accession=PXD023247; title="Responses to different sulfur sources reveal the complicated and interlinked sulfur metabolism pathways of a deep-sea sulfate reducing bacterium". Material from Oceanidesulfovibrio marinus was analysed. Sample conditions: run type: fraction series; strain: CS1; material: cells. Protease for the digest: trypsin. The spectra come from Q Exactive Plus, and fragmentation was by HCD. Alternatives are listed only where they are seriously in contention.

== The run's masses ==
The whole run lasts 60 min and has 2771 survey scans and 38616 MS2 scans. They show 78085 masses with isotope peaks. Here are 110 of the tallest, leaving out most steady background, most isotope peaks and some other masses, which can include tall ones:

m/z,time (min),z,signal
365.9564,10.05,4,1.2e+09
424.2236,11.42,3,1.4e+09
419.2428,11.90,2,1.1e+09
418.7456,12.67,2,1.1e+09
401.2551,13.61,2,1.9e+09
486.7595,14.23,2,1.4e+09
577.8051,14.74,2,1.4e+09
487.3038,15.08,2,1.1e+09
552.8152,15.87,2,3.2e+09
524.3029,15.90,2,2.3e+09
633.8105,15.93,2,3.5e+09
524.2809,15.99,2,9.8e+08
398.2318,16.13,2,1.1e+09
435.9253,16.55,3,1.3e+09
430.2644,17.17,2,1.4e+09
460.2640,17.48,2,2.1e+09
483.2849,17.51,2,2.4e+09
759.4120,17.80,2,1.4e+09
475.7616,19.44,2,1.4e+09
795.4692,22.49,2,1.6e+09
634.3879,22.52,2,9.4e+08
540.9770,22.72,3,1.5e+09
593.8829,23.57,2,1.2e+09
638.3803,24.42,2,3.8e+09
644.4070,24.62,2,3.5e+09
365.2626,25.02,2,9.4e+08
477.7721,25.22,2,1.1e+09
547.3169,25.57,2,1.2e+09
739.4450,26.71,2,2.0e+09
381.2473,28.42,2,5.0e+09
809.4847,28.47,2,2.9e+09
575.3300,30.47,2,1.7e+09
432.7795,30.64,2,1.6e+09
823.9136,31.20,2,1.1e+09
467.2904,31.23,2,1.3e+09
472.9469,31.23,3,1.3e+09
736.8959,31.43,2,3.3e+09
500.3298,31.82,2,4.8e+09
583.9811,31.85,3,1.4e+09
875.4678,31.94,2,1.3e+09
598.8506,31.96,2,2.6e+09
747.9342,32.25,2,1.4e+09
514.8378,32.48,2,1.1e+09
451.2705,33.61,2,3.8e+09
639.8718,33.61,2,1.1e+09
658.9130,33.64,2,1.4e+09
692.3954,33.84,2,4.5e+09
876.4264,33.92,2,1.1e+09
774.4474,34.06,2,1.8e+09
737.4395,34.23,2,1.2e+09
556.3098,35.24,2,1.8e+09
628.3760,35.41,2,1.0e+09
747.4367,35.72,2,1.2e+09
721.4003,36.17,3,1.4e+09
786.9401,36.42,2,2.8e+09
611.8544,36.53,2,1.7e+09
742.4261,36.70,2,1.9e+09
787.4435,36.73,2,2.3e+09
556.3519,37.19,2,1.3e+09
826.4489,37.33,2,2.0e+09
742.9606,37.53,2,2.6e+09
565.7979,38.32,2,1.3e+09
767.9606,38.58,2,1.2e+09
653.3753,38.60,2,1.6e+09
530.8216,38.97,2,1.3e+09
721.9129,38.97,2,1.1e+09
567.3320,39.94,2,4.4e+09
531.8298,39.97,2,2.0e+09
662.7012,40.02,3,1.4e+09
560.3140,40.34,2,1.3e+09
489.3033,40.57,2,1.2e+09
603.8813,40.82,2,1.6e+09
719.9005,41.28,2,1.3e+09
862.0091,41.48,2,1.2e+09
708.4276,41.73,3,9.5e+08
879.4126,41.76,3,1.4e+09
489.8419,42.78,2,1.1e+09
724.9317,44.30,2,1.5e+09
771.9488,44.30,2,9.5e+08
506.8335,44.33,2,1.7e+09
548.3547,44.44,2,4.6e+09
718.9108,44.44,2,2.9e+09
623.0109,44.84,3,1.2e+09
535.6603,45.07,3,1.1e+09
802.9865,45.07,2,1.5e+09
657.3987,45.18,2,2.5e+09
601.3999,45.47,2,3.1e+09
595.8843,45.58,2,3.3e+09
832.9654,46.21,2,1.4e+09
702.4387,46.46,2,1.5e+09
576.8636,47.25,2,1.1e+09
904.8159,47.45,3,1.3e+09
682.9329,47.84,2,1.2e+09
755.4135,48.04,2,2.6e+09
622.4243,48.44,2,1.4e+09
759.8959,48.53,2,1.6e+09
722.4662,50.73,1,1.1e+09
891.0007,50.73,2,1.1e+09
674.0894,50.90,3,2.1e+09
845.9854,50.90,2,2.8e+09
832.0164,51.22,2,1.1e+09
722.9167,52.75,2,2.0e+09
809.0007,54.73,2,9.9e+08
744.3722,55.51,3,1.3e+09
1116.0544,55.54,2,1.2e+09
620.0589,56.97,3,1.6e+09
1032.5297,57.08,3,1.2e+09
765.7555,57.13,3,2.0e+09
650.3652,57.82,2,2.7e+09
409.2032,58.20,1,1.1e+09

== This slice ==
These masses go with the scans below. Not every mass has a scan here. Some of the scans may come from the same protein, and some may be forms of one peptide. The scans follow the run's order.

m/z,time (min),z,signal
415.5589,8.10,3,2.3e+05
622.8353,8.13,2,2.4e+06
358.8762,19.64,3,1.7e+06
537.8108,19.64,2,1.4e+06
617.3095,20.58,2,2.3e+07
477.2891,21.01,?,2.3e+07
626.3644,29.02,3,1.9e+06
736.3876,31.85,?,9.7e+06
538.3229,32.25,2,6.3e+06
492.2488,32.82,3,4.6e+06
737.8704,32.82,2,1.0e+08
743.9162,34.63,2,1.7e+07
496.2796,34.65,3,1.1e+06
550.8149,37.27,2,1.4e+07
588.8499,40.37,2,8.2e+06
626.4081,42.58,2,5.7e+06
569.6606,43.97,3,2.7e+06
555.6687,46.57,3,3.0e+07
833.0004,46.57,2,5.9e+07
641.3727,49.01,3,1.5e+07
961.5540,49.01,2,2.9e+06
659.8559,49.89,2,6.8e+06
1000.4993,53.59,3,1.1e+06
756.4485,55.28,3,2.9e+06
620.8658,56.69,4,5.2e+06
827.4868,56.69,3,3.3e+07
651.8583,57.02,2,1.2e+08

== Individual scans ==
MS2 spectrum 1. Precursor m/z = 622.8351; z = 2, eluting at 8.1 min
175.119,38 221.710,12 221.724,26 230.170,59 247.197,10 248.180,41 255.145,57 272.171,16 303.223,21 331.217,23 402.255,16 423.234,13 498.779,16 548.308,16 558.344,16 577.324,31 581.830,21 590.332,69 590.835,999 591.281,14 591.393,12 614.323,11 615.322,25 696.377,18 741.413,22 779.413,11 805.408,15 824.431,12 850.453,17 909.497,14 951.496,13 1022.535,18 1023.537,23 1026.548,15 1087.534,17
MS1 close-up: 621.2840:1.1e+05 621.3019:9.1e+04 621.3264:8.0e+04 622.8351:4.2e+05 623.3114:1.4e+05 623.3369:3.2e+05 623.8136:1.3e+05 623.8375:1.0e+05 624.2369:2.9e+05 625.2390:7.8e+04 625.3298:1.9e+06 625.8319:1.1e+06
Ions assigned: 590.84 -> precursor-CH4SO++, 230.17 -> cleaved tag, 255.15 -> y2-NH3+, 175.12 -> y1+, 331.22 -> b1+, 741.41 -> b6-CH4SO+, 303.22 -> a1+, 696.38 -> y7+, 850.45 -> y9-CH4SO+, 402.26 -> b2+, 272.17 -> y2+, 805.41 -> b6+, 909.50 -> b8-CH4SO+, 423.23 -> y4-NH3+, 779.41 -> y8-CH4SO+, 614.32 -> precursor-NH3++
Proposed peptides:
1. (+229.16)-TAM(+15.99)GQAPAPR (high)

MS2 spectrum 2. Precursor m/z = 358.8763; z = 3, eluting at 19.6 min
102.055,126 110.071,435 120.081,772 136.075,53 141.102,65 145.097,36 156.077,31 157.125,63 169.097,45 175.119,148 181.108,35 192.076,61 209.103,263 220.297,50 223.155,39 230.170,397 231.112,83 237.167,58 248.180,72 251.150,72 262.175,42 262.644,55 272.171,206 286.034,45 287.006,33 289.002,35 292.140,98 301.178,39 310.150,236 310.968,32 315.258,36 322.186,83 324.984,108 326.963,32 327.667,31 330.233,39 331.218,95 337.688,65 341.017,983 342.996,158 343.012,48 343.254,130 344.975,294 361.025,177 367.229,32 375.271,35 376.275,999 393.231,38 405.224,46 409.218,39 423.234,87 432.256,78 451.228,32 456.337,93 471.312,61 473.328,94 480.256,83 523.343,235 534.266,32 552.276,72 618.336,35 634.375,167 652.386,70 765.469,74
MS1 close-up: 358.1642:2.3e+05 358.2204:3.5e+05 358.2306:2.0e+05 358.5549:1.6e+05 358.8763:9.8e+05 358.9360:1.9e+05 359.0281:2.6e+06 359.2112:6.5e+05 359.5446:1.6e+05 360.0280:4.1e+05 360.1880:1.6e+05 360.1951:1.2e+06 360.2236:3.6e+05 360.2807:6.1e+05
Ions assigned: 376.28 -> y1+, 120.08 -> F immonium, 110.07 -> H immonium, 230.17 -> cleaved tag, 209.10 -> int. AH, 310.15 -> b3+, 523.34 -> y2+, 634.38 -> y3-H2O+, 102.06 -> E immonium, 292.14 -> b3-H2O+, 423.23 -> b4+, 322.19 -> int. AHL, 765.47 -> y4+, 251.15 -> int. HL, 552.28 -> b5+, 652.39 -> y3+, 405.22 -> b4-H2O+, 262.18 -> y2++, 223.16 -> int. HL-CO, 145.10 -> a2+, 181.11 -> int. AH-CO, 451.23 -> int. AHLE, 534.27 -> b5-H2O+
Proposed peptides:
1. TAHLEFK(+229.16) (high)

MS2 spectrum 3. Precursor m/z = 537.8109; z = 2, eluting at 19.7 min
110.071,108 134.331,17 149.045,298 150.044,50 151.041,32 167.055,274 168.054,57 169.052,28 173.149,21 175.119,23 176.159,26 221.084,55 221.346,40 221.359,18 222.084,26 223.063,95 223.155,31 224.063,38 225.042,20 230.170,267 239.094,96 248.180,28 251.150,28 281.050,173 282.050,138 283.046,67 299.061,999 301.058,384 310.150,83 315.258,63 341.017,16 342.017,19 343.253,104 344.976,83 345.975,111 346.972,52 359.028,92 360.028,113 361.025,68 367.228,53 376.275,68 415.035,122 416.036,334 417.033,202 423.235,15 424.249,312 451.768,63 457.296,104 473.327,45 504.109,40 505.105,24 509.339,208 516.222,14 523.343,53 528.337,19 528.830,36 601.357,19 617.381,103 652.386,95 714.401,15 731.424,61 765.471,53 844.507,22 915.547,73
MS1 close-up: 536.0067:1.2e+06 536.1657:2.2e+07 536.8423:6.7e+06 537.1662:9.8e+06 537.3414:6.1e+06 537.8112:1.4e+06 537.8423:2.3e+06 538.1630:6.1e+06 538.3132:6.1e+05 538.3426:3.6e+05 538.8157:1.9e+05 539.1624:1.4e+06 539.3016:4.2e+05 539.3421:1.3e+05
Same neutral mass as scan 2, at another charge and at about the same time. The peaks in common include that scan's b3+, b4+, y1+, y2+, y3+ and y4+.
Ions assigned: 230.17 -> cleaved tag, 110.07 -> H immonium, 652.39 -> y3+, 310.15 -> b3+, 376.28 -> y1+, 451.77 -> y5++, 523.34 -> y2+, 765.47 -> y4+, 423.24 -> b4+
Proposed peptides:
1. TAHLEFK(+229.16) (moderate)

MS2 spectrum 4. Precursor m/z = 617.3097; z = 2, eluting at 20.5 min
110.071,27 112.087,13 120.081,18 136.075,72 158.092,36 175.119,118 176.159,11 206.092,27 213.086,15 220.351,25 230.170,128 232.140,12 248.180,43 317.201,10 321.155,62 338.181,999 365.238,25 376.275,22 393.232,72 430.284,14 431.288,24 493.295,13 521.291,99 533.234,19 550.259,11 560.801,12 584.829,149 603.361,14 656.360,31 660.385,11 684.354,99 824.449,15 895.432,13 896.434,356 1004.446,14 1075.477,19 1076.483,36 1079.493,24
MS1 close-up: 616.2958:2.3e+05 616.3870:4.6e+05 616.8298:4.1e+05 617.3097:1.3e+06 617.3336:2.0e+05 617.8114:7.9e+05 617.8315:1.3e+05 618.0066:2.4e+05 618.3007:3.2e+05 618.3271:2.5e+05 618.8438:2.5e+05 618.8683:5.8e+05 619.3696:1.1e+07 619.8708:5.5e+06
Ions assigned: 338.18 -> y2+, 896.43 -> b5+, 230.17 -> cleaved tag, 175.12 -> y1+, 684.35 -> b3+, 521.29 -> b2+, 393.23 -> b1+, 136.08 -> Y immonium, 321.16 -> y2-NH3+, 158.09 -> y1-NH3+, 656.36 -> a3+, 365.24 -> a1+, 533.23 -> y4-NH3+, 213.09 -> int. PD, 112.09 -> R-NH3 immonium, 493.30 -> a2+, 550.26 -> y4+
Proposed peptides:
1. (+229.16)-YQYPDYR (high)

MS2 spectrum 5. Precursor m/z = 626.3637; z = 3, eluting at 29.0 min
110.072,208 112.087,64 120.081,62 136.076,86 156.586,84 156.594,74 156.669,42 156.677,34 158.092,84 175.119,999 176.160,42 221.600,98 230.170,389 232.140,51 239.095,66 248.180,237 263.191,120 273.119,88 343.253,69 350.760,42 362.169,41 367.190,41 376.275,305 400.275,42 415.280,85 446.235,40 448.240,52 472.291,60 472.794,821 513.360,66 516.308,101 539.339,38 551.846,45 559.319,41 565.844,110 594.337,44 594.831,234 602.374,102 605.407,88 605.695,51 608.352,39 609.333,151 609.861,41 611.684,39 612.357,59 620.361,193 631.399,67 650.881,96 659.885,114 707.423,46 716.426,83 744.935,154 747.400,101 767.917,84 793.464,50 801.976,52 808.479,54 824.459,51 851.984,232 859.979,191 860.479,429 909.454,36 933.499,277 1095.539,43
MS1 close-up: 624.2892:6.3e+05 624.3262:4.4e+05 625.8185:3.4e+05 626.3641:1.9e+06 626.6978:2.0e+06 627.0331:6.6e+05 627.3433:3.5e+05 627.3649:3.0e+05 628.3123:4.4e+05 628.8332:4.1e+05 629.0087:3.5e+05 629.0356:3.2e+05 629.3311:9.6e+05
Ions assigned: 175.12 -> y1+, 472.79 -> b4++, 230.17 -> cleaved tag, 933.50 -> y9+, 851.98 -> b12++, 620.36 -> precursor-H2O+++, 744.94 -> b10++, 659.89 -> b8++, 565.84 -> b6++, 516.31 -> b5++, 747.40 -> y7+, 650.88 -> b8-H2O++, 273.12 -> y2-NH3+, 415.28 -> b3++, 158.09 -> y1-NH3+, 767.92 -> y12++, 716.43 -> b9++, 343.25 -> b1+, 112.09 -> R-NH3 immonium, 707.42 -> b9-H2O++, 350.76 -> b2++, 559.32 -> y5+, 446.24 -> y4+
Proposed peptides:
1. (+229.16)-LK(+229.16)EDSVSTLGVN(+0.98)R (very high)

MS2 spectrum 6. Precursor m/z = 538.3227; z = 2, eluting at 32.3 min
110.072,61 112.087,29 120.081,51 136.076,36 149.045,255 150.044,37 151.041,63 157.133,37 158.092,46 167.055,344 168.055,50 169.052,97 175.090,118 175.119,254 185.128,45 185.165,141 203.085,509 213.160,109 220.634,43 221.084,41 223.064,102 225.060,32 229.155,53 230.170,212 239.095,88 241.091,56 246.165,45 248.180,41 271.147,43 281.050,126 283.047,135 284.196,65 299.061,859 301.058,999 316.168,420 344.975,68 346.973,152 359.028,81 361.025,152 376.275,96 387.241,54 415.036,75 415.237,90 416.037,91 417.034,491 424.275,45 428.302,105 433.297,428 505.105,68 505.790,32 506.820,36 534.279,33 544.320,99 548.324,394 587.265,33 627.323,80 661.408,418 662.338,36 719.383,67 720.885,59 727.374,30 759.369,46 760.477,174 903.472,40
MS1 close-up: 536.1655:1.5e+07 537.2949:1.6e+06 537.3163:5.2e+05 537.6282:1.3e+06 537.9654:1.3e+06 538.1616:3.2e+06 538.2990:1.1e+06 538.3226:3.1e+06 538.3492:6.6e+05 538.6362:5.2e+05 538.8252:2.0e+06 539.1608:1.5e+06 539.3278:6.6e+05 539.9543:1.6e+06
Ions assigned: 203.09 -> b2+, 433.30 -> y2+, 316.17 -> b3+, 661.41 -> y4+, 548.32 -> y3+, 230.17 -> cleaved tag, 760.48 -> y5+, 175.09 -> a2+, 376.28 -> y1+, 415.24 -> b4+, 284.20 -> int. AIV, 387.24 -> a4+
Proposed peptides:
1. MAIVLDGK(+229.16) (very high)

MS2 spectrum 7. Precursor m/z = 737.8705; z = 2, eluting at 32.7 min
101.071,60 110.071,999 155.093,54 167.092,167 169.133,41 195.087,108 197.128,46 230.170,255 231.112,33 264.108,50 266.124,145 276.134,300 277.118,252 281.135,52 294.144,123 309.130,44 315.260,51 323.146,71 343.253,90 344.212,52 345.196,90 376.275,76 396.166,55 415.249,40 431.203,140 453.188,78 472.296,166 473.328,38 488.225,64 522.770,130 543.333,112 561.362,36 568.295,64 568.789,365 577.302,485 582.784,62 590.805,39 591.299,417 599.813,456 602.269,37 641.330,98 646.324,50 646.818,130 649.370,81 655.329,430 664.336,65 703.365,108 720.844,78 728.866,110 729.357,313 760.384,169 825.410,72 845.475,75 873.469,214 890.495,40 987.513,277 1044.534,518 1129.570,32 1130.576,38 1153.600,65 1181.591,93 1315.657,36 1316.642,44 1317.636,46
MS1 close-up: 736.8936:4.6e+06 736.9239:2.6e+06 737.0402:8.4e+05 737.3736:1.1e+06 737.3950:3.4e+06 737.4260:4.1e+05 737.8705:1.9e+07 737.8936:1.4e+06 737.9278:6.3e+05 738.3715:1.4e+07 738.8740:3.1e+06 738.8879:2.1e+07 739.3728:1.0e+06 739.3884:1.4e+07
Ions assigned: 110.07 -> H immonium, 1044.53 -> b8+, 655.33 -> b10++, 591.30 -> b9++, 729.36 -> precursor-NH3++, 276.13 -> y2-H2O+, 987.51 -> b7+, 230.17 -> cleaved tag, 277.12 -> y2-NH3+, 873.47 -> b6+, 760.38 -> b5+, 167.09 -> int. GH-CO, 472.30 -> b2+, 266.12 -> int. HQ, 431.20 -> y3+, 646.82 -> b10-NH3++, 294.14 -> y2+, 543.33 -> b3+, 728.87 -> precursor-H2O++, 195.09 -> int. GH, 703.37 -> b4+, 1181.59 -> b9+, 343.25 -> b1+, 845.48 -> a6+, 323.15 -> int. GHQ, 1153.60 -> a9+, 488.23 -> y4+, 582.78 -> b9-NH3++, 101.07 -> Q immonium, 315.26 -> a1+, 646.32 -> b10-H2O++, 309.13 -> int. NGH, 602.27 -> y5+
Proposed peptides:
1. (+229.16)-LEAC(+57.02)GLNGHQF (very high)

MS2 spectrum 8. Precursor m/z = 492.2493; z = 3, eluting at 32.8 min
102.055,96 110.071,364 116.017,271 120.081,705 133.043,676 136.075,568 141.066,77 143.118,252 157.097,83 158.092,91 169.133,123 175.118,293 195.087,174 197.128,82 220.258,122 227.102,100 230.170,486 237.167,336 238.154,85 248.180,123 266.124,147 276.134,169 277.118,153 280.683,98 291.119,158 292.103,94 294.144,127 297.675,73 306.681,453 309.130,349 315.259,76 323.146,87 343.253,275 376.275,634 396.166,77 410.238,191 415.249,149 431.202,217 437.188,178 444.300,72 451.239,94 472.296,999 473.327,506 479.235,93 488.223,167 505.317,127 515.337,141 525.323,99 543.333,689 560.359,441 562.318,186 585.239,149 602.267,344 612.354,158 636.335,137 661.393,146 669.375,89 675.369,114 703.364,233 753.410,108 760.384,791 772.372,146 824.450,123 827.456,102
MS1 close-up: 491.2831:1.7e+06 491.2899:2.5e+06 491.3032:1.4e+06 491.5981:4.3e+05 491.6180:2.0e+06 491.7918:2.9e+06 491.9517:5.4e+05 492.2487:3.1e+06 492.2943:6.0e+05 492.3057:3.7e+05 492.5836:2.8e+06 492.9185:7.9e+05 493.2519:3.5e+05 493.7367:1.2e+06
Same neutral mass as scan 7, in a different charge state and at about the same time. The peaks in common include that scan's b2+, b3+, b4+, b5+, y2+, y3+, y4+ and y5+.
Ions assigned: 472.30 -> b2+, 760.38 -> b5+, 120.08 -> F immonium, 543.33 -> b3+, 133.04 -> C(cam) immonium, 230.17 -> cleaved tag, 110.07 -> H immonium, 309.13 -> int. NGH, 602.27 -> y5+, 343.25 -> b1+, 703.36 -> b4+, 431.20 -> y3+, 437.19 -> int. NGHQ, 276.13 -> y2-H2O+, 488.22 -> y4+, 277.12 -> y2-NH3+, 585.24 -> y5-NH3+, 772.37 -> y7+, 515.34 -> a3+, 294.14 -> y2+, 675.37 -> a4+, 525.32 -> b3-H2O+, 102.06 -> E immonium, 323.15 -> int. GHQ, 315.26 -> a1+, 444.30 -> a2+
Proposed peptides:
1. (+229.16)-LEAC(+57.02)GLNGHQF (very high)

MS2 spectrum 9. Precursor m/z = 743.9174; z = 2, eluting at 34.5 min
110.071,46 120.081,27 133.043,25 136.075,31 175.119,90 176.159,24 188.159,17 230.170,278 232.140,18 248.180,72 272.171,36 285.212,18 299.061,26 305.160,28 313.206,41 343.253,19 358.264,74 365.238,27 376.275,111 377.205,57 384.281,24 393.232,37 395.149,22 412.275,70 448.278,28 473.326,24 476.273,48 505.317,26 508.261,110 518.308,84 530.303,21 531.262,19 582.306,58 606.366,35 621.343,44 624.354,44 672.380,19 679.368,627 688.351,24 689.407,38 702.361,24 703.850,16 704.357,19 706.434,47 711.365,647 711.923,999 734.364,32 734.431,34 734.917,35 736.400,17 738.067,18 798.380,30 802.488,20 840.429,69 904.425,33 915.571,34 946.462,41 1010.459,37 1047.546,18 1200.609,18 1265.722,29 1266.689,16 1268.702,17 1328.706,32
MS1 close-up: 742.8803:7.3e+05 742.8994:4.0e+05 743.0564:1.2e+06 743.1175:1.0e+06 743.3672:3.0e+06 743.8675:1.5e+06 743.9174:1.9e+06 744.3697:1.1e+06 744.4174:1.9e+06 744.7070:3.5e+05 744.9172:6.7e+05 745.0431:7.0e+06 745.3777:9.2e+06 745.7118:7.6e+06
Ions assigned: 230.17 -> cleaved tag, 376.28 -> y1+, 508.26 -> b2+, 358.26 -> y1-H2O+, 377.21 -> y4++, 706.43 -> a4+, 621.34 -> b3+, 689.41 -> y4-CH4SO+, 393.23 -> b1+, 606.37 -> y3+, 915.57 -> y6-CH4SO+, 734.43 -> b4+, 136.08 -> Y immonium, 365.24 -> a1+, 505.32 -> y2+, 802.49 -> y5-CH4SO+
Proposed peptides:
1. (+229.16)-YDLIM(+15.99)TEK(+229.16) (high)

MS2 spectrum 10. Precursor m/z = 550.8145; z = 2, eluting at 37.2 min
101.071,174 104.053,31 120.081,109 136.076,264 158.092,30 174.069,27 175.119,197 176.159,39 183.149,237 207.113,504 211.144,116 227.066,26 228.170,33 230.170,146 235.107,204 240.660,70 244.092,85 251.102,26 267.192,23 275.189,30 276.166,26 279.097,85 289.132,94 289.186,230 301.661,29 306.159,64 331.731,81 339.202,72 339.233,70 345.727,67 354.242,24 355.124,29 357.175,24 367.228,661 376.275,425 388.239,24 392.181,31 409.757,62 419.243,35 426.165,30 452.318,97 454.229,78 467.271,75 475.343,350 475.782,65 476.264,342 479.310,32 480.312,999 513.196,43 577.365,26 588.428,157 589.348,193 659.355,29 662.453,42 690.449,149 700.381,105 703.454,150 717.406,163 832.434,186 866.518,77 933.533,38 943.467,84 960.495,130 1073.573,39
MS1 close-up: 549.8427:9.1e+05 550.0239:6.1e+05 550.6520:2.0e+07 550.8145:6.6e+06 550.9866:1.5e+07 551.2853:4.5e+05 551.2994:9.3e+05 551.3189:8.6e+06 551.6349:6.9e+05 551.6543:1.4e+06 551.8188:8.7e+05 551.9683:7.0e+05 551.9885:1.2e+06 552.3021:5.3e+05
Ions assigned: 207.11 -> a2+, 376.28 -> y1+, 475.34 -> y2+, 136.08 -> Y immonium, 235.11 -> b2+, 588.43 -> y3+, 703.45 -> y4+, 230.17 -> cleaved tag, 120.08 -> F immonium, 866.52 -> y5+, 513.20 -> b4+, 392.18 -> int. YDL, 426.17 -> int. FYD
Proposed peptides:
1. SFYDLVK(+229.16) (very high)

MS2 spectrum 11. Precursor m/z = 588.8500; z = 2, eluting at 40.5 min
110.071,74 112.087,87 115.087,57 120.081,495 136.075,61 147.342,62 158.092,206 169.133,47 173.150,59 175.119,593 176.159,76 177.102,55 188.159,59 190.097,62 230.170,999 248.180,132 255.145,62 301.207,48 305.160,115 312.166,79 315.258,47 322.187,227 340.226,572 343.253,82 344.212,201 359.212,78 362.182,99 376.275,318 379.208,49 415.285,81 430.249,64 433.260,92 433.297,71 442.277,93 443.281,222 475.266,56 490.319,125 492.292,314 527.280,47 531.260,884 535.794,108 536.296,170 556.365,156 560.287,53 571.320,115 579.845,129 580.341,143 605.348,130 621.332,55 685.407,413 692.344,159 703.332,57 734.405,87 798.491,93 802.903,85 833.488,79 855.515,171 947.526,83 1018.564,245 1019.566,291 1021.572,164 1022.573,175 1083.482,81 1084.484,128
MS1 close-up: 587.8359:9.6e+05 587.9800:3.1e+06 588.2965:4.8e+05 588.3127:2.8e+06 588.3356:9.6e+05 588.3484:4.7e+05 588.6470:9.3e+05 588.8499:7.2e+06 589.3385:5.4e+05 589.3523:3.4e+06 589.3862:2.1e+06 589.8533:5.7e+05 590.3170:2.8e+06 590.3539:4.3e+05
Ions assigned: 230.17 -> cleaved tag, 175.12 -> y1+, 120.08 -> F immonium, 685.41 -> b4+, 492.29 -> y4+, 322.19 -> y2+, 443.28 -> b2+, 158.09 -> y1-NH3+, 344.21 -> b1+, 855.52 -> b6+, 556.37 -> b3+, 580.34 -> precursor-NH3++, 579.85 -> precursor-H2O++, 305.16 -> y2-NH3+, 362.18 -> y3-NH3+, 798.49 -> b5+, 112.09 -> R-NH3 immonium, 415.29 -> a2+, 833.49 -> y7+, 475.27 -> y4-NH3+, 621.33 -> y5+, 379.21 -> y3+
Proposed peptides:
1. (+229.16)-NVIELGFR (very high)

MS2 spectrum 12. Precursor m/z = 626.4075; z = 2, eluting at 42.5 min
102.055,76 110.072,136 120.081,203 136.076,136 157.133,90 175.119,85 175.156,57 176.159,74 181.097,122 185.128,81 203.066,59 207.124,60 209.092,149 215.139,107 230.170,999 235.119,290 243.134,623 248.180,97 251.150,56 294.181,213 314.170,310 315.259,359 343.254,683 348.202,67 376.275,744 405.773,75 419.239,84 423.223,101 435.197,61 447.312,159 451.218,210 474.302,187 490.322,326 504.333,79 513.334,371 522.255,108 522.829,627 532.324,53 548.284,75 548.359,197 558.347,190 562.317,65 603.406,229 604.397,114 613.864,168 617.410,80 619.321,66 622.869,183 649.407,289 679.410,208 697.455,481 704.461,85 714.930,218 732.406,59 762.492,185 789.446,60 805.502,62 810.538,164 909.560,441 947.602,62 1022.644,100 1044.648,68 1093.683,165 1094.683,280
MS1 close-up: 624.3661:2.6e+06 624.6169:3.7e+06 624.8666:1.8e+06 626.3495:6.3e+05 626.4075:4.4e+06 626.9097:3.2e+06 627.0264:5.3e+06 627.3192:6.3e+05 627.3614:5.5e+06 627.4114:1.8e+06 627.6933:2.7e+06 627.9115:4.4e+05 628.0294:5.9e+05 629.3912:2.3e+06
Ions assigned: 230.17 -> cleaved tag, 376.28 -> y1+, 343.25 -> b1+, 909.56 -> y6+, 315.26 -> a1+, 490.32 -> b2+, 649.41 -> y4+, 603.41 -> b3+, 120.08 -> F immonium, 762.49 -> y5+
Proposed peptides:
1. (+229.16)-LFISSVK(+229.16) (low)

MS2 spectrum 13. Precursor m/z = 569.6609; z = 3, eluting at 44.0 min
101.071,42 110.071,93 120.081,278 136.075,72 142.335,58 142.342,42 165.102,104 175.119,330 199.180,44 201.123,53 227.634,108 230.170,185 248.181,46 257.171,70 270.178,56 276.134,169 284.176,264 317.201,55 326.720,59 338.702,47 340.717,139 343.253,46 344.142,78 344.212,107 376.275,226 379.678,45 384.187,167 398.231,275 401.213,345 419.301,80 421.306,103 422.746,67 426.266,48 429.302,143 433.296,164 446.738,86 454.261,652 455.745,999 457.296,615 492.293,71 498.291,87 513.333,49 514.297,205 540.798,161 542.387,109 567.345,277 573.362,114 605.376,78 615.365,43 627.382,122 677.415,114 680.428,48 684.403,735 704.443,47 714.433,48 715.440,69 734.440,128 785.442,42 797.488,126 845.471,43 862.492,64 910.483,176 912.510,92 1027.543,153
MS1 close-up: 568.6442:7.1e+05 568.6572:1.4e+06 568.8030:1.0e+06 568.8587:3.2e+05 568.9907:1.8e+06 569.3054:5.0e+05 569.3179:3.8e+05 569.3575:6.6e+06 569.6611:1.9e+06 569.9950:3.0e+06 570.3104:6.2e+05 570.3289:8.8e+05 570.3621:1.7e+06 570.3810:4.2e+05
Ions assigned: 455.75 -> b6++, 684.40 -> y6+, 454.26 -> b2+, 401.21 -> y3+, 175.12 -> y1+, 567.35 -> b3+, 398.23 -> b5++, 284.18 -> b3++, 514.30 -> y4+, 230.17 -> cleaved tag, 910.48 -> b6+, 384.19 -> y3-NH3+, 540.80 -> b8++, 1027.54 -> y9+, 340.72 -> b4++, 797.49 -> y7+, 627.38 -> y5+, 227.63 -> b2++, 110.07 -> H immonium, 912.51 -> y8+, 446.74 -> b6-H2O++, 344.14 -> int. LDD, 317.20 -> b1+, 426.27 -> a2+, 680.43 -> b4+
Proposed peptides:
1. (+229.16)-SHLLDDIGLLPER (very high)

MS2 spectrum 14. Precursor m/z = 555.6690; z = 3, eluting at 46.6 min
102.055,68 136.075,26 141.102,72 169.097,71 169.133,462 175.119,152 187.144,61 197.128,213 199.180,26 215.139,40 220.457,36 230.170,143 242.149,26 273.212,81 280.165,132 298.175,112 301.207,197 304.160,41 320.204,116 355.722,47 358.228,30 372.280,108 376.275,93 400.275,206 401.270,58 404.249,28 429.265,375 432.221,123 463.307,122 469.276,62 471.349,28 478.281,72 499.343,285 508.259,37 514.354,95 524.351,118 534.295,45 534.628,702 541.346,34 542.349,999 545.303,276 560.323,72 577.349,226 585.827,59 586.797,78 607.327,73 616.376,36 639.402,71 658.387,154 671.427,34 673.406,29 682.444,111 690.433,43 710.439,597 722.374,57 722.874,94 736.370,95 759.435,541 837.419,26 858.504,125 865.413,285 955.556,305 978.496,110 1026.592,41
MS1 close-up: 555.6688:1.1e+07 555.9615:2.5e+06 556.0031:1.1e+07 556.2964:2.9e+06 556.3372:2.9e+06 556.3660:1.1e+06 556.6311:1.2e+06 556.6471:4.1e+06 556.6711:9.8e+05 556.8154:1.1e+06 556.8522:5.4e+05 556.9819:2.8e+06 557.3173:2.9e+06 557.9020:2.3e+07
Ions assigned: 542.35 -> b4+, 710.44 -> b6+, 759.44 -> y6+, 169.13 -> int. PV-CO, 429.27 -> b3+, 955.56 -> y8+, 545.30 -> y4+, 197.13 -> int. PV, 301.21 -> b1+, 658.39 -> y5+, 175.12 -> y1+, 230.17 -> cleaved tag, 280.17 -> int. PVT-H2O, 858.50 -> y7+, 432.22 -> y3+, 298.18 -> int. PVT, 682.44 -> a6+, 514.35 -> a4+, 273.21 -> a1+, 478.28 -> y8++, 141.10 -> int. PA-CO, 169.10 -> int. PA, 639.40 -> b5+, 102.06 -> E immonium, 469.28 -> y8-H2O++, 187.14 -> int. TI-CO, 401.27 -> a3+, 1026.59 -> y9+, 304.16 -> y2+, 215.14 -> int. TI, 358.23 -> b2+, 242.15 -> int. LQ
Proposed peptides:
1. (+229.16)-AGALPAPVTILQER (very high)

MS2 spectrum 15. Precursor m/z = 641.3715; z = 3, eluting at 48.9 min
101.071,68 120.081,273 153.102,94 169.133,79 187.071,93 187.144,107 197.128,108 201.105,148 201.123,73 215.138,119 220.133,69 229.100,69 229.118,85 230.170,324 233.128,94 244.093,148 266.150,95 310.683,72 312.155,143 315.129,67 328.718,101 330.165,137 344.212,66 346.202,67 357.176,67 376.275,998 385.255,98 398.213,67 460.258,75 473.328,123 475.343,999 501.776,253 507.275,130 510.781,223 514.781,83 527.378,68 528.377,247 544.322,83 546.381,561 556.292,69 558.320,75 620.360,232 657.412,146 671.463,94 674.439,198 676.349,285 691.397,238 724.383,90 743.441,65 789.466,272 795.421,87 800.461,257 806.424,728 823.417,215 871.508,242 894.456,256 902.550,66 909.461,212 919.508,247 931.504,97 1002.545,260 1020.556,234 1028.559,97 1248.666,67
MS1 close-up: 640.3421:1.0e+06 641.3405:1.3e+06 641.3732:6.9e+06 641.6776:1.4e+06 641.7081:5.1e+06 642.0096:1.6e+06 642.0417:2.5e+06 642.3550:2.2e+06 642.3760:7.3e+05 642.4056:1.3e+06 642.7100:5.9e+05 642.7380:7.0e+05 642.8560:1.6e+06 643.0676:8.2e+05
Ions assigned: 475.34 -> y2+, 376.28 -> y1+, 806.42 -> b5+, 546.38 -> y3+, 230.17 -> cleaved tag, 789.47 -> y5+, 1002.55 -> b7-H2O+, 919.51 -> b6+, 691.40 -> b4+, 1020.56 -> b7+, 620.36 -> b3+, 674.44 -> y4+, 244.09 -> int. DQ, 657.41 -> y4-NH3+, 312.16 -> int. DLT-H2O, 330.17 -> int. DLT, 507.28 -> b2+, 215.14 -> int. LT, 197.13 -> int. LT-H2O, 187.14 -> int. LT-CO, 187.07 -> int. AD, 229.12 -> int. DL, 201.12 -> int. DL-CO, 101.07 -> Q immonium, 1248.67 -> b9+, 315.13 -> int. DQA, 357.18 -> int. LDQ, 902.55 -> y6+, 344.21 -> b1+
Proposed peptides:
1. (+229.16)-NYLADLTLDQAVK(+229.16) (very high)

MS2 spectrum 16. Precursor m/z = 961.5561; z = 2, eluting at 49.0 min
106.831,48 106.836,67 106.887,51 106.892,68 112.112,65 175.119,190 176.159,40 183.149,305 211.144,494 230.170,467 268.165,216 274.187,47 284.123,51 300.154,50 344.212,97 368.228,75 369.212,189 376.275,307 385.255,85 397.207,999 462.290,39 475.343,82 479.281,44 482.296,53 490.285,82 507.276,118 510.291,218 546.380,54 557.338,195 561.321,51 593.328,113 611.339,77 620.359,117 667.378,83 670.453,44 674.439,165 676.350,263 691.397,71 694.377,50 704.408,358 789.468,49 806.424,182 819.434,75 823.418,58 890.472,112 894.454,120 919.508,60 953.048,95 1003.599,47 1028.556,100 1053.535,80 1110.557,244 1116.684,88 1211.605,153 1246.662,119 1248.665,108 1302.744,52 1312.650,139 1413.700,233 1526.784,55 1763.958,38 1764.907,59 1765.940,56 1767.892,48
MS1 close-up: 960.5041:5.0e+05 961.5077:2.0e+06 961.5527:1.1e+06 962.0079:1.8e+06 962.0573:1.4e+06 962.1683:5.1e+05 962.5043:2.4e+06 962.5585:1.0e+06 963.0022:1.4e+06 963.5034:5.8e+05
Same neutral mass as scan 15, at another charge and at about the same time. Shared peaks include that scan's b5+, b6+, b9+, y1+, y2+, y3+, y4+ and y5+.
Ions assigned: 230.17 -> cleaved tag, 376.28 -> y1+, 806.42 -> b5+, 674.44 -> y4+, 507.28 -> b2+, 620.36 -> b3+, 1248.67 -> b9+, 344.21 -> b1+, 953.05 -> precursor-NH3++, 1116.68 -> y8+, 475.34 -> y2+, 691.40 -> b4+, 919.51 -> b6+, 546.38 -> y3+, 1302.74 -> y10+, 300.15 -> int. LAD, 789.47 -> y5+, 1003.60 -> y7+, 479.28 -> a2+
Proposed peptides:
1. (+229.16)-NYLADLTLDQAVK(+229.16) (very high)

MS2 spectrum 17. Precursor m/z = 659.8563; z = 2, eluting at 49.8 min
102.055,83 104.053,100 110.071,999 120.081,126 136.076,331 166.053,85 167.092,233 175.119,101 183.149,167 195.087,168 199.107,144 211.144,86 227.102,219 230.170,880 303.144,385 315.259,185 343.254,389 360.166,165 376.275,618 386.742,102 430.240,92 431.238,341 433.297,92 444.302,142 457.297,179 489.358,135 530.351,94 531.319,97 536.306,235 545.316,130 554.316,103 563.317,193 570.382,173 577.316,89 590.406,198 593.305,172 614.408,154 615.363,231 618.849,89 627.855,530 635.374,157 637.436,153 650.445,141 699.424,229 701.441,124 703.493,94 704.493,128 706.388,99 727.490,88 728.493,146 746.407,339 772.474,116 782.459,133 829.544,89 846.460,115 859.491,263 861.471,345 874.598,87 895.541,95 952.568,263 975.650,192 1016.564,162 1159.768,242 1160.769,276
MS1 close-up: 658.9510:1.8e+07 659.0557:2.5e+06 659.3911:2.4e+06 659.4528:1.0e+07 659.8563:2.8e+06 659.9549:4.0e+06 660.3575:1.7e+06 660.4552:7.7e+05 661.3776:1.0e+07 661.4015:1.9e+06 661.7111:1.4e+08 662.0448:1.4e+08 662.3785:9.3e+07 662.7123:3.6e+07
Ions assigned: 110.07 -> H immonium, 230.17 -> cleaved tag, 627.86 -> precursor-CH4SO++, 303.14 -> y2+, 952.57 -> b7-CH4SO+, 699.42 -> b4+, 457.30 -> b2+, 570.38 -> b3+, 360.17 -> y3+, 1016.56 -> b7+, 782.46 -> b5-CH4SO+, 120.08 -> F immonium, 846.46 -> b5+, 104.05 -> M immonium, 895.54 -> b6-CH4SO+, 577.32 -> b8++, 102.06 -> E immonium
Proposed peptides:
1. (+229.16)-NLIEM(+15.99)LGHF (high)

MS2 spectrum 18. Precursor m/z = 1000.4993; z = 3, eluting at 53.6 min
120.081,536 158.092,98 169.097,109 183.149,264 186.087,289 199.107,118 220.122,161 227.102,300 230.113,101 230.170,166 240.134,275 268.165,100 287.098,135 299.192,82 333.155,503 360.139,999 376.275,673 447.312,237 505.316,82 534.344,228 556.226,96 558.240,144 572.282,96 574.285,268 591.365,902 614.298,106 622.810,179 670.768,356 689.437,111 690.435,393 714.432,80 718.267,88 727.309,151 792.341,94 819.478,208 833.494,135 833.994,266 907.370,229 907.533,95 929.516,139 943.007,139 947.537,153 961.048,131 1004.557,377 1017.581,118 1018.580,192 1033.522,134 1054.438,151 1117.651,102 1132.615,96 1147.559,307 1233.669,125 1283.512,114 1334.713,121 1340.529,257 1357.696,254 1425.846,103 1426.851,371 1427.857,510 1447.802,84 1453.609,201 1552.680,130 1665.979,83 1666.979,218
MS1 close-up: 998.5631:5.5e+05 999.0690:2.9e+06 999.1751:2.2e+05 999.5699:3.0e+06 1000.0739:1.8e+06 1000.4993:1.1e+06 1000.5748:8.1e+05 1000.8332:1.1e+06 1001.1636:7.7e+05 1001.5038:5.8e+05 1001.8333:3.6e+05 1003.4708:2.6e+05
Ions assigned: 591.37 -> y4+, 376.28 -> y1+, 120.08 -> F immonium, 690.44 -> y5+, 1004.56 -> y8+, 1340.53 -> b10+, 447.31 -> y2+, 907.37 -> b5+, 534.34 -> y3+, 819.48 -> y6+, 1453.61 -> b11+, 230.17 -> cleaved tag, 947.54 -> y7+, 1054.44 -> b6+, 929.52 -> y7-H2O+, 287.10 -> int. GGDG, 1552.68 -> b12+, 1233.67 -> y10+, 1334.71 -> y11+, 1283.51 -> b9+, 1132.62 -> y9+, 792.34 -> b4+, 1447.80 -> y12+
Proposed peptides:
1. (+229.16)-C(+47.98)TYFDFGGDGLVLTTQGQEVGSAK(+229.16) (high)

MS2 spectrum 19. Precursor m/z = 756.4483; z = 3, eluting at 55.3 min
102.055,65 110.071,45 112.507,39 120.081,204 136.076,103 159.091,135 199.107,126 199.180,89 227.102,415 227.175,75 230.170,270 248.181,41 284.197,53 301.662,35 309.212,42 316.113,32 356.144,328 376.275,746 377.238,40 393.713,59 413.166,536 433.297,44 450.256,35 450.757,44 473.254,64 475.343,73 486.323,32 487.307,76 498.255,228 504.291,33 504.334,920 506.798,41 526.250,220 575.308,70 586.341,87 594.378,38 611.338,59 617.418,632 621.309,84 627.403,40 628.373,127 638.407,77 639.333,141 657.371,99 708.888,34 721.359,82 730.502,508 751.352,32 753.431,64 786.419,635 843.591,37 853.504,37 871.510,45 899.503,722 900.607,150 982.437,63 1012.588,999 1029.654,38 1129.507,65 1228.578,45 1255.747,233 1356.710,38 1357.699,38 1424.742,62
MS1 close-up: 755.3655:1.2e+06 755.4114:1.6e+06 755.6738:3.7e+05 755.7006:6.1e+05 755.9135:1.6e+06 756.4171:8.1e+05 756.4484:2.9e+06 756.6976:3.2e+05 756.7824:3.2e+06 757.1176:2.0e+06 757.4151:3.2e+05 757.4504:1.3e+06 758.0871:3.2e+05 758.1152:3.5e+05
Ions assigned: 1012.59 -> b7+, 504.33 -> y2+, 376.28 -> y1+, 899.50 -> b6+, 786.42 -> b5+, 617.42 -> y3+, 413.17 -> int. PEEG, 730.50 -> y4+, 227.10 -> int. PE, 356.14 -> int. PEE, 230.17 -> cleaved tag, 1255.75 -> y9+, 526.25 -> int. PEEGI, 900.61 -> y6+, 639.33 -> int. PEEGIL, 628.37 -> y9++, 199.11 -> int. PE-CO, 657.37 -> b4+, 199.18 -> int. II-CO, 586.34 -> b3+, 487.31 -> y2-NH3+, 227.18 -> int. II, 102.06 -> E immonium, 473.25 -> b2+, 1424.74 -> b11+, 284.20 -> int. GIL, 871.51 -> a6+, 309.21 -> y3++, 1029.65 -> y7+, 843.59 -> y5+, 486.32 -> y2-H2O+, 316.11 -> int. EEG
Proposed peptides:
1. (+229.16)-QDLAEIIPEEGILIQK(+229.16) (very high)

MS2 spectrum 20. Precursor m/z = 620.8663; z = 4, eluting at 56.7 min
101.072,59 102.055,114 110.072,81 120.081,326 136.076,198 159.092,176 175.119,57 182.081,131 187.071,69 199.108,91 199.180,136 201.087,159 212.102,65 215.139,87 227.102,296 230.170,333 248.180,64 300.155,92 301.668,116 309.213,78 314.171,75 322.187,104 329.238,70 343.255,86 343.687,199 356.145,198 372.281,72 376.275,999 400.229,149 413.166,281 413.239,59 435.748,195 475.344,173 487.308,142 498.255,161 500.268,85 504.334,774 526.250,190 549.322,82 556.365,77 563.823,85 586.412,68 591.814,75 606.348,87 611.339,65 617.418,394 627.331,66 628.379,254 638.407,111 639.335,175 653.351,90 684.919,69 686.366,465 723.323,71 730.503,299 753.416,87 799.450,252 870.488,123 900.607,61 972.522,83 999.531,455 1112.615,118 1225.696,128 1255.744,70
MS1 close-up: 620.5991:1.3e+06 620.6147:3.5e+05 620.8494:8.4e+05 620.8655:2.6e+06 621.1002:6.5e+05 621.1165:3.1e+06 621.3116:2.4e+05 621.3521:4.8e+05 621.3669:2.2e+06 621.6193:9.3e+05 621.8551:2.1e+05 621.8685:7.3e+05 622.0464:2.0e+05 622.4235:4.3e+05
Relative to scan 19, this peptide measures about 213.11 Da heavier. Shared peaks include scan 19's y1+, y2+, y3+, y3++, y4+, y6+, y9+ and y9++. Shifted by that mass: that scan's b2+ to 686.37 (b4+ here), b3+ to 799.45 (b5+ here), b4+ to 870.49 (b6+ here), b5+ to 999.53 (b7+ here), b6+ to 1112.62 (b8+ here).
Ions assigned: 376.28 -> y1+, 504.33 -> y2+, 686.37 -> b4+, 999.53 -> b7+, 617.42 -> y3+, 230.17 -> cleaved tag, 730.50 -> y4+, 227.10 -> int. PE, 413.17 -> int. PEEG, 628.38 -> y9++, 799.45 -> b5+, 356.15 -> int. PEE, 526.25 -> int. PEEGI, 639.34 -> int. PEEGIL, 201.09 -> int. AE, 487.31 -> y2-NH3+, 1225.70 -> b9+, 870.49 -> b6+, 1112.62 -> b8+, 102.06 -> E immonium, 300.16 -> int. DLA, 199.11 -> int. PE-CO, 309.21 -> y3++, 314.17 -> int. LAE, 329.24 -> b1+, 1255.74 -> y9+, 187.07 -> int. EG, 684.92 -> y10++, 900.61 -> y6+, 413.24 -> int. EGIL, 101.07 -> Q immonium
Proposed peptides:
1. (+229.16)-VNQDLAEIIPEEGILIQK(+229.16) (very high)

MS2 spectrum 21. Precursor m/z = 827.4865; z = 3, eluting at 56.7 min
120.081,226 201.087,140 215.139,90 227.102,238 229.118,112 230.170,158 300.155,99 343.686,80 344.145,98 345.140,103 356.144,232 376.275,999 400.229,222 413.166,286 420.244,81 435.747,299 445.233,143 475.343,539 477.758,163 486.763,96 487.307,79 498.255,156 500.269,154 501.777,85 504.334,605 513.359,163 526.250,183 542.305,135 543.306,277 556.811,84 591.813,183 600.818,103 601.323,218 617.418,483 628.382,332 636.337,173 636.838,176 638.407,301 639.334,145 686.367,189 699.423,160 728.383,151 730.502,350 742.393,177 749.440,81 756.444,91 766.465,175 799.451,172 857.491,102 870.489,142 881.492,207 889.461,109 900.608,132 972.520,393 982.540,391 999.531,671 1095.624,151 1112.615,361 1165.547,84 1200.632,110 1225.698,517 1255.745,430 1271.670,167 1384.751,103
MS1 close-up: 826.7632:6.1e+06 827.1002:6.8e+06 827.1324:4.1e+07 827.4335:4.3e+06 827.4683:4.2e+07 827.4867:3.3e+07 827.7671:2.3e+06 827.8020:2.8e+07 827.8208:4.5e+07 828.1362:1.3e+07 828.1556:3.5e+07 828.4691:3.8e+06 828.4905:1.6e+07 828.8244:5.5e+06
Same neutral mass as scan 20, at another charge and at about the same time. The peaks in common include scan 20's b9+, y1+, y2+, y3+, y4+, y6+, y9+ and y9++.
Ions assigned: 376.28 -> y1+, 999.53 -> b7+, 504.33 -> y2+, 1225.70 -> b9+, 617.42 -> y3+, 1255.75 -> y9+, 1112.62 -> b8+, 730.50 -> y4+, 628.38 -> y9++, 413.17 -> int. PEEG, 356.14 -> int. PEE, 686.37 -> b4+, 526.25 -> int. PEEGI, 799.45 -> b5+, 230.17 -> cleaved tag, 639.33 -> int. PEEGIL, 870.49 -> b6+, 900.61 -> y6+, 300.16 -> int. DLA, 487.31 -> y2-NH3+
Proposed peptides:
1. (+229.16)-VNQDLAEIIPEEGILIQK(+229.16) (very high)

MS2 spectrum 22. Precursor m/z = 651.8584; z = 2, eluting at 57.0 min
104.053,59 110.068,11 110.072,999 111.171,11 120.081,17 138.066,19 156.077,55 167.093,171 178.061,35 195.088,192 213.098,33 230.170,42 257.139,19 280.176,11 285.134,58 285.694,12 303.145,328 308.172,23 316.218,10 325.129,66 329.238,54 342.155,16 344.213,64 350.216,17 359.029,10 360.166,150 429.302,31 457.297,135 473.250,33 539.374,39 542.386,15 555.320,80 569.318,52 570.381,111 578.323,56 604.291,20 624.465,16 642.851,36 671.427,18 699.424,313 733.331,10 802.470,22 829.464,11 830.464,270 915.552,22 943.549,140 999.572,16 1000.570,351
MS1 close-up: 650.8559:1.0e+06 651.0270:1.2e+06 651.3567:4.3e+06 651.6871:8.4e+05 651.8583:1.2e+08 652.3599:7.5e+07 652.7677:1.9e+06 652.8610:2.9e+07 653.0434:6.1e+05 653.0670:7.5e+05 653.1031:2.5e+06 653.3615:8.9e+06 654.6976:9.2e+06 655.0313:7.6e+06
Relative to scan 17, this peptide measures about 16.00 Da lighter. Shared peaks include scan 17's b2+, b3+, b4+, y2+ and y3+. Shifted by that mass, divided by the ion's charge: that scan's b5+ to 830.46, b7+ to 1000.57, b8++ to 569.32.
Ions assigned: 110.07 -> H immonium, 1000.57 -> b7+, 303.15 -> y2+, 699.42 -> b4+, 830.46 -> b5+, 195.09 -> int. GH, 167.09 -> int. GH-CO, 360.17 -> y3+, 943.55 -> b6+, 457.30 -> b2+, 570.38 -> b3+, 344.21 -> b1+, 104.05 -> M immonium, 285.13 -> y2-H2O+, 569.32 -> b8++, 230.17 -> cleaved tag, 642.85 -> precursor-H2O++, 473.25 -> y4+, 429.30 -> a2+, 308.17 -> int. LGH, 915.55 -> a6+, 802.47 -> a5+, 604.29 -> y5+, 671.43 -> a4+, 120.08 -> F immonium, 342.16 -> y3-H2O+, 542.39 -> a3+, 316.22 -> a1+, 733.33 -> y6+
Proposed peptides:
1. (+229.16)-NLIEMLGHF (very high)

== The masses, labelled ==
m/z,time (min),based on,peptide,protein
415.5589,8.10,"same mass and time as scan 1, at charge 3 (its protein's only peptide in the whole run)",(+229.16)-TAM(+15.99)GQAPAPR,Nodulation protein B (A0ABX6NCE9) (rests on one peptide)
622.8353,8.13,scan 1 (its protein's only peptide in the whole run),(+229.16)-TAM(+15.99)GQAPAPR,Nodulation protein B (A0ABX6NCE9) (rests on one peptide)
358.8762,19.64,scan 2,TAHLEFK(+229.16),secD
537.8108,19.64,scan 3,TAHLEFK(+229.16) (uncertain),"secD, if the peptide is right"
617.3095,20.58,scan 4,(+229.16)-YQYPDYR,Beta sliding clamp (A0A6P1ZNG6)
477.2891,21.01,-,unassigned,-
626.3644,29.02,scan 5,(+229.16)-LK(+229.16)EDSVSTLGVN(+0.98)R,Beta sliding clamp (A0A6P1ZNG6)
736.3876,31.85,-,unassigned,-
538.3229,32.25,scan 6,MAIVLDGK(+229.16),secD
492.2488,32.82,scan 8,(+229.16)-LEAC(+57.02)GLNGHQF,Beta sliding clamp (A0A6P1ZNG6)
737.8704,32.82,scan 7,(+229.16)-LEAC(+57.02)GLNGHQF,Beta sliding clamp (A0A6P1ZNG6)
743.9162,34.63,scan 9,(+229.16)-YDLIM(+15.99)TEK(+229.16),secD
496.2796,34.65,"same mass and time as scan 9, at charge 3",(+229.16)-YDLIM(+15.99)TEK(+229.16),secD
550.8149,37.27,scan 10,SFYDLVK(+229.16),Beta sliding clamp (A0A6P1ZNG6)
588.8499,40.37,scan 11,(+229.16)-NVIELGFR,Glycosyltransferase (A0ABX6NGQ2)
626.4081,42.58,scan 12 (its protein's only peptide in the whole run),(+229.16)-LFISSVK(+229.16) (only a guess),"Iron ABC transporter permease (A0ABX6NKM1), if the peptide is right (rests on one peptide)"
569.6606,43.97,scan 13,(+229.16)-SHLLDDIGLLPER,Glycosyltransferase (A0ABX6NGQ2)
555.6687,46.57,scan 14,(+229.16)-AGALPAPVTILQER,secD
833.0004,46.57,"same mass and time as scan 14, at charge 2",(+229.16)-AGALPAPVTILQER,secD
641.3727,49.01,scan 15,(+229.16)-NYLADLTLDQAVK(+229.16),secD
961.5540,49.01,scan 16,(+229.16)-NYLADLTLDQAVK(+229.16),secD
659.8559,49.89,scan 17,(+229.16)-NLIEM(+15.99)LGHF,Beta sliding clamp (A0A6P1ZNG6)
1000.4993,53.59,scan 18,(+229.16)-C(+47.98)TYFDFGGDGLVLTTQGQEVGSAK(+229.16),Beta sliding clamp (A0A6P1ZNG6)
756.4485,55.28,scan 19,(+229.16)-QDLAEIIPEEGILIQK(+229.16),Beta sliding clamp (A0A6P1ZNG6)
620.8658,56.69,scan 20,(+229.16)-VNQDLAEIIPEEGILIQK(+229.16),Beta sliding clamp (A0A6P1ZNG6)
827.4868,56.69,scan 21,(+229.16)-VNQDLAEIIPEEGILIQK(+229.16),Beta sliding clamp (A0A6P1ZNG6)
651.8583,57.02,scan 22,(+229.16)-NLIEMLGHF,Beta sliding clamp (A0A6P1ZNG6)

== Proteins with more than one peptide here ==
- Scans 2, 6, 9, 14, 15 and 16: 5 peptides of Protein translocase subunit SecD (secD, A0A6P1ZJF9). These scans cover residues 138-145, 148-160, 205-211, 302-309 and 345-358 of its 534 residues. Scan 3 may belong here too.
- Scans 4, 5, 7, 8, 10, 17, 18, 19, 20, 21 and 22: 8 peptides of Beta sliding clamp (DQK91_03980, A0A6P1ZNG6). These scans cover residues 73-79, 172-182, 188-205, 247-253, 259-271, 291-314 and 334-342 of its 388 residues.
- Scans 11 and 13: 2 peptides of Glycosyltransferase (E8L03_13075, A0ABX6NGQ2). These scans cover residues 805-817 and 914-921 of its 950 residues.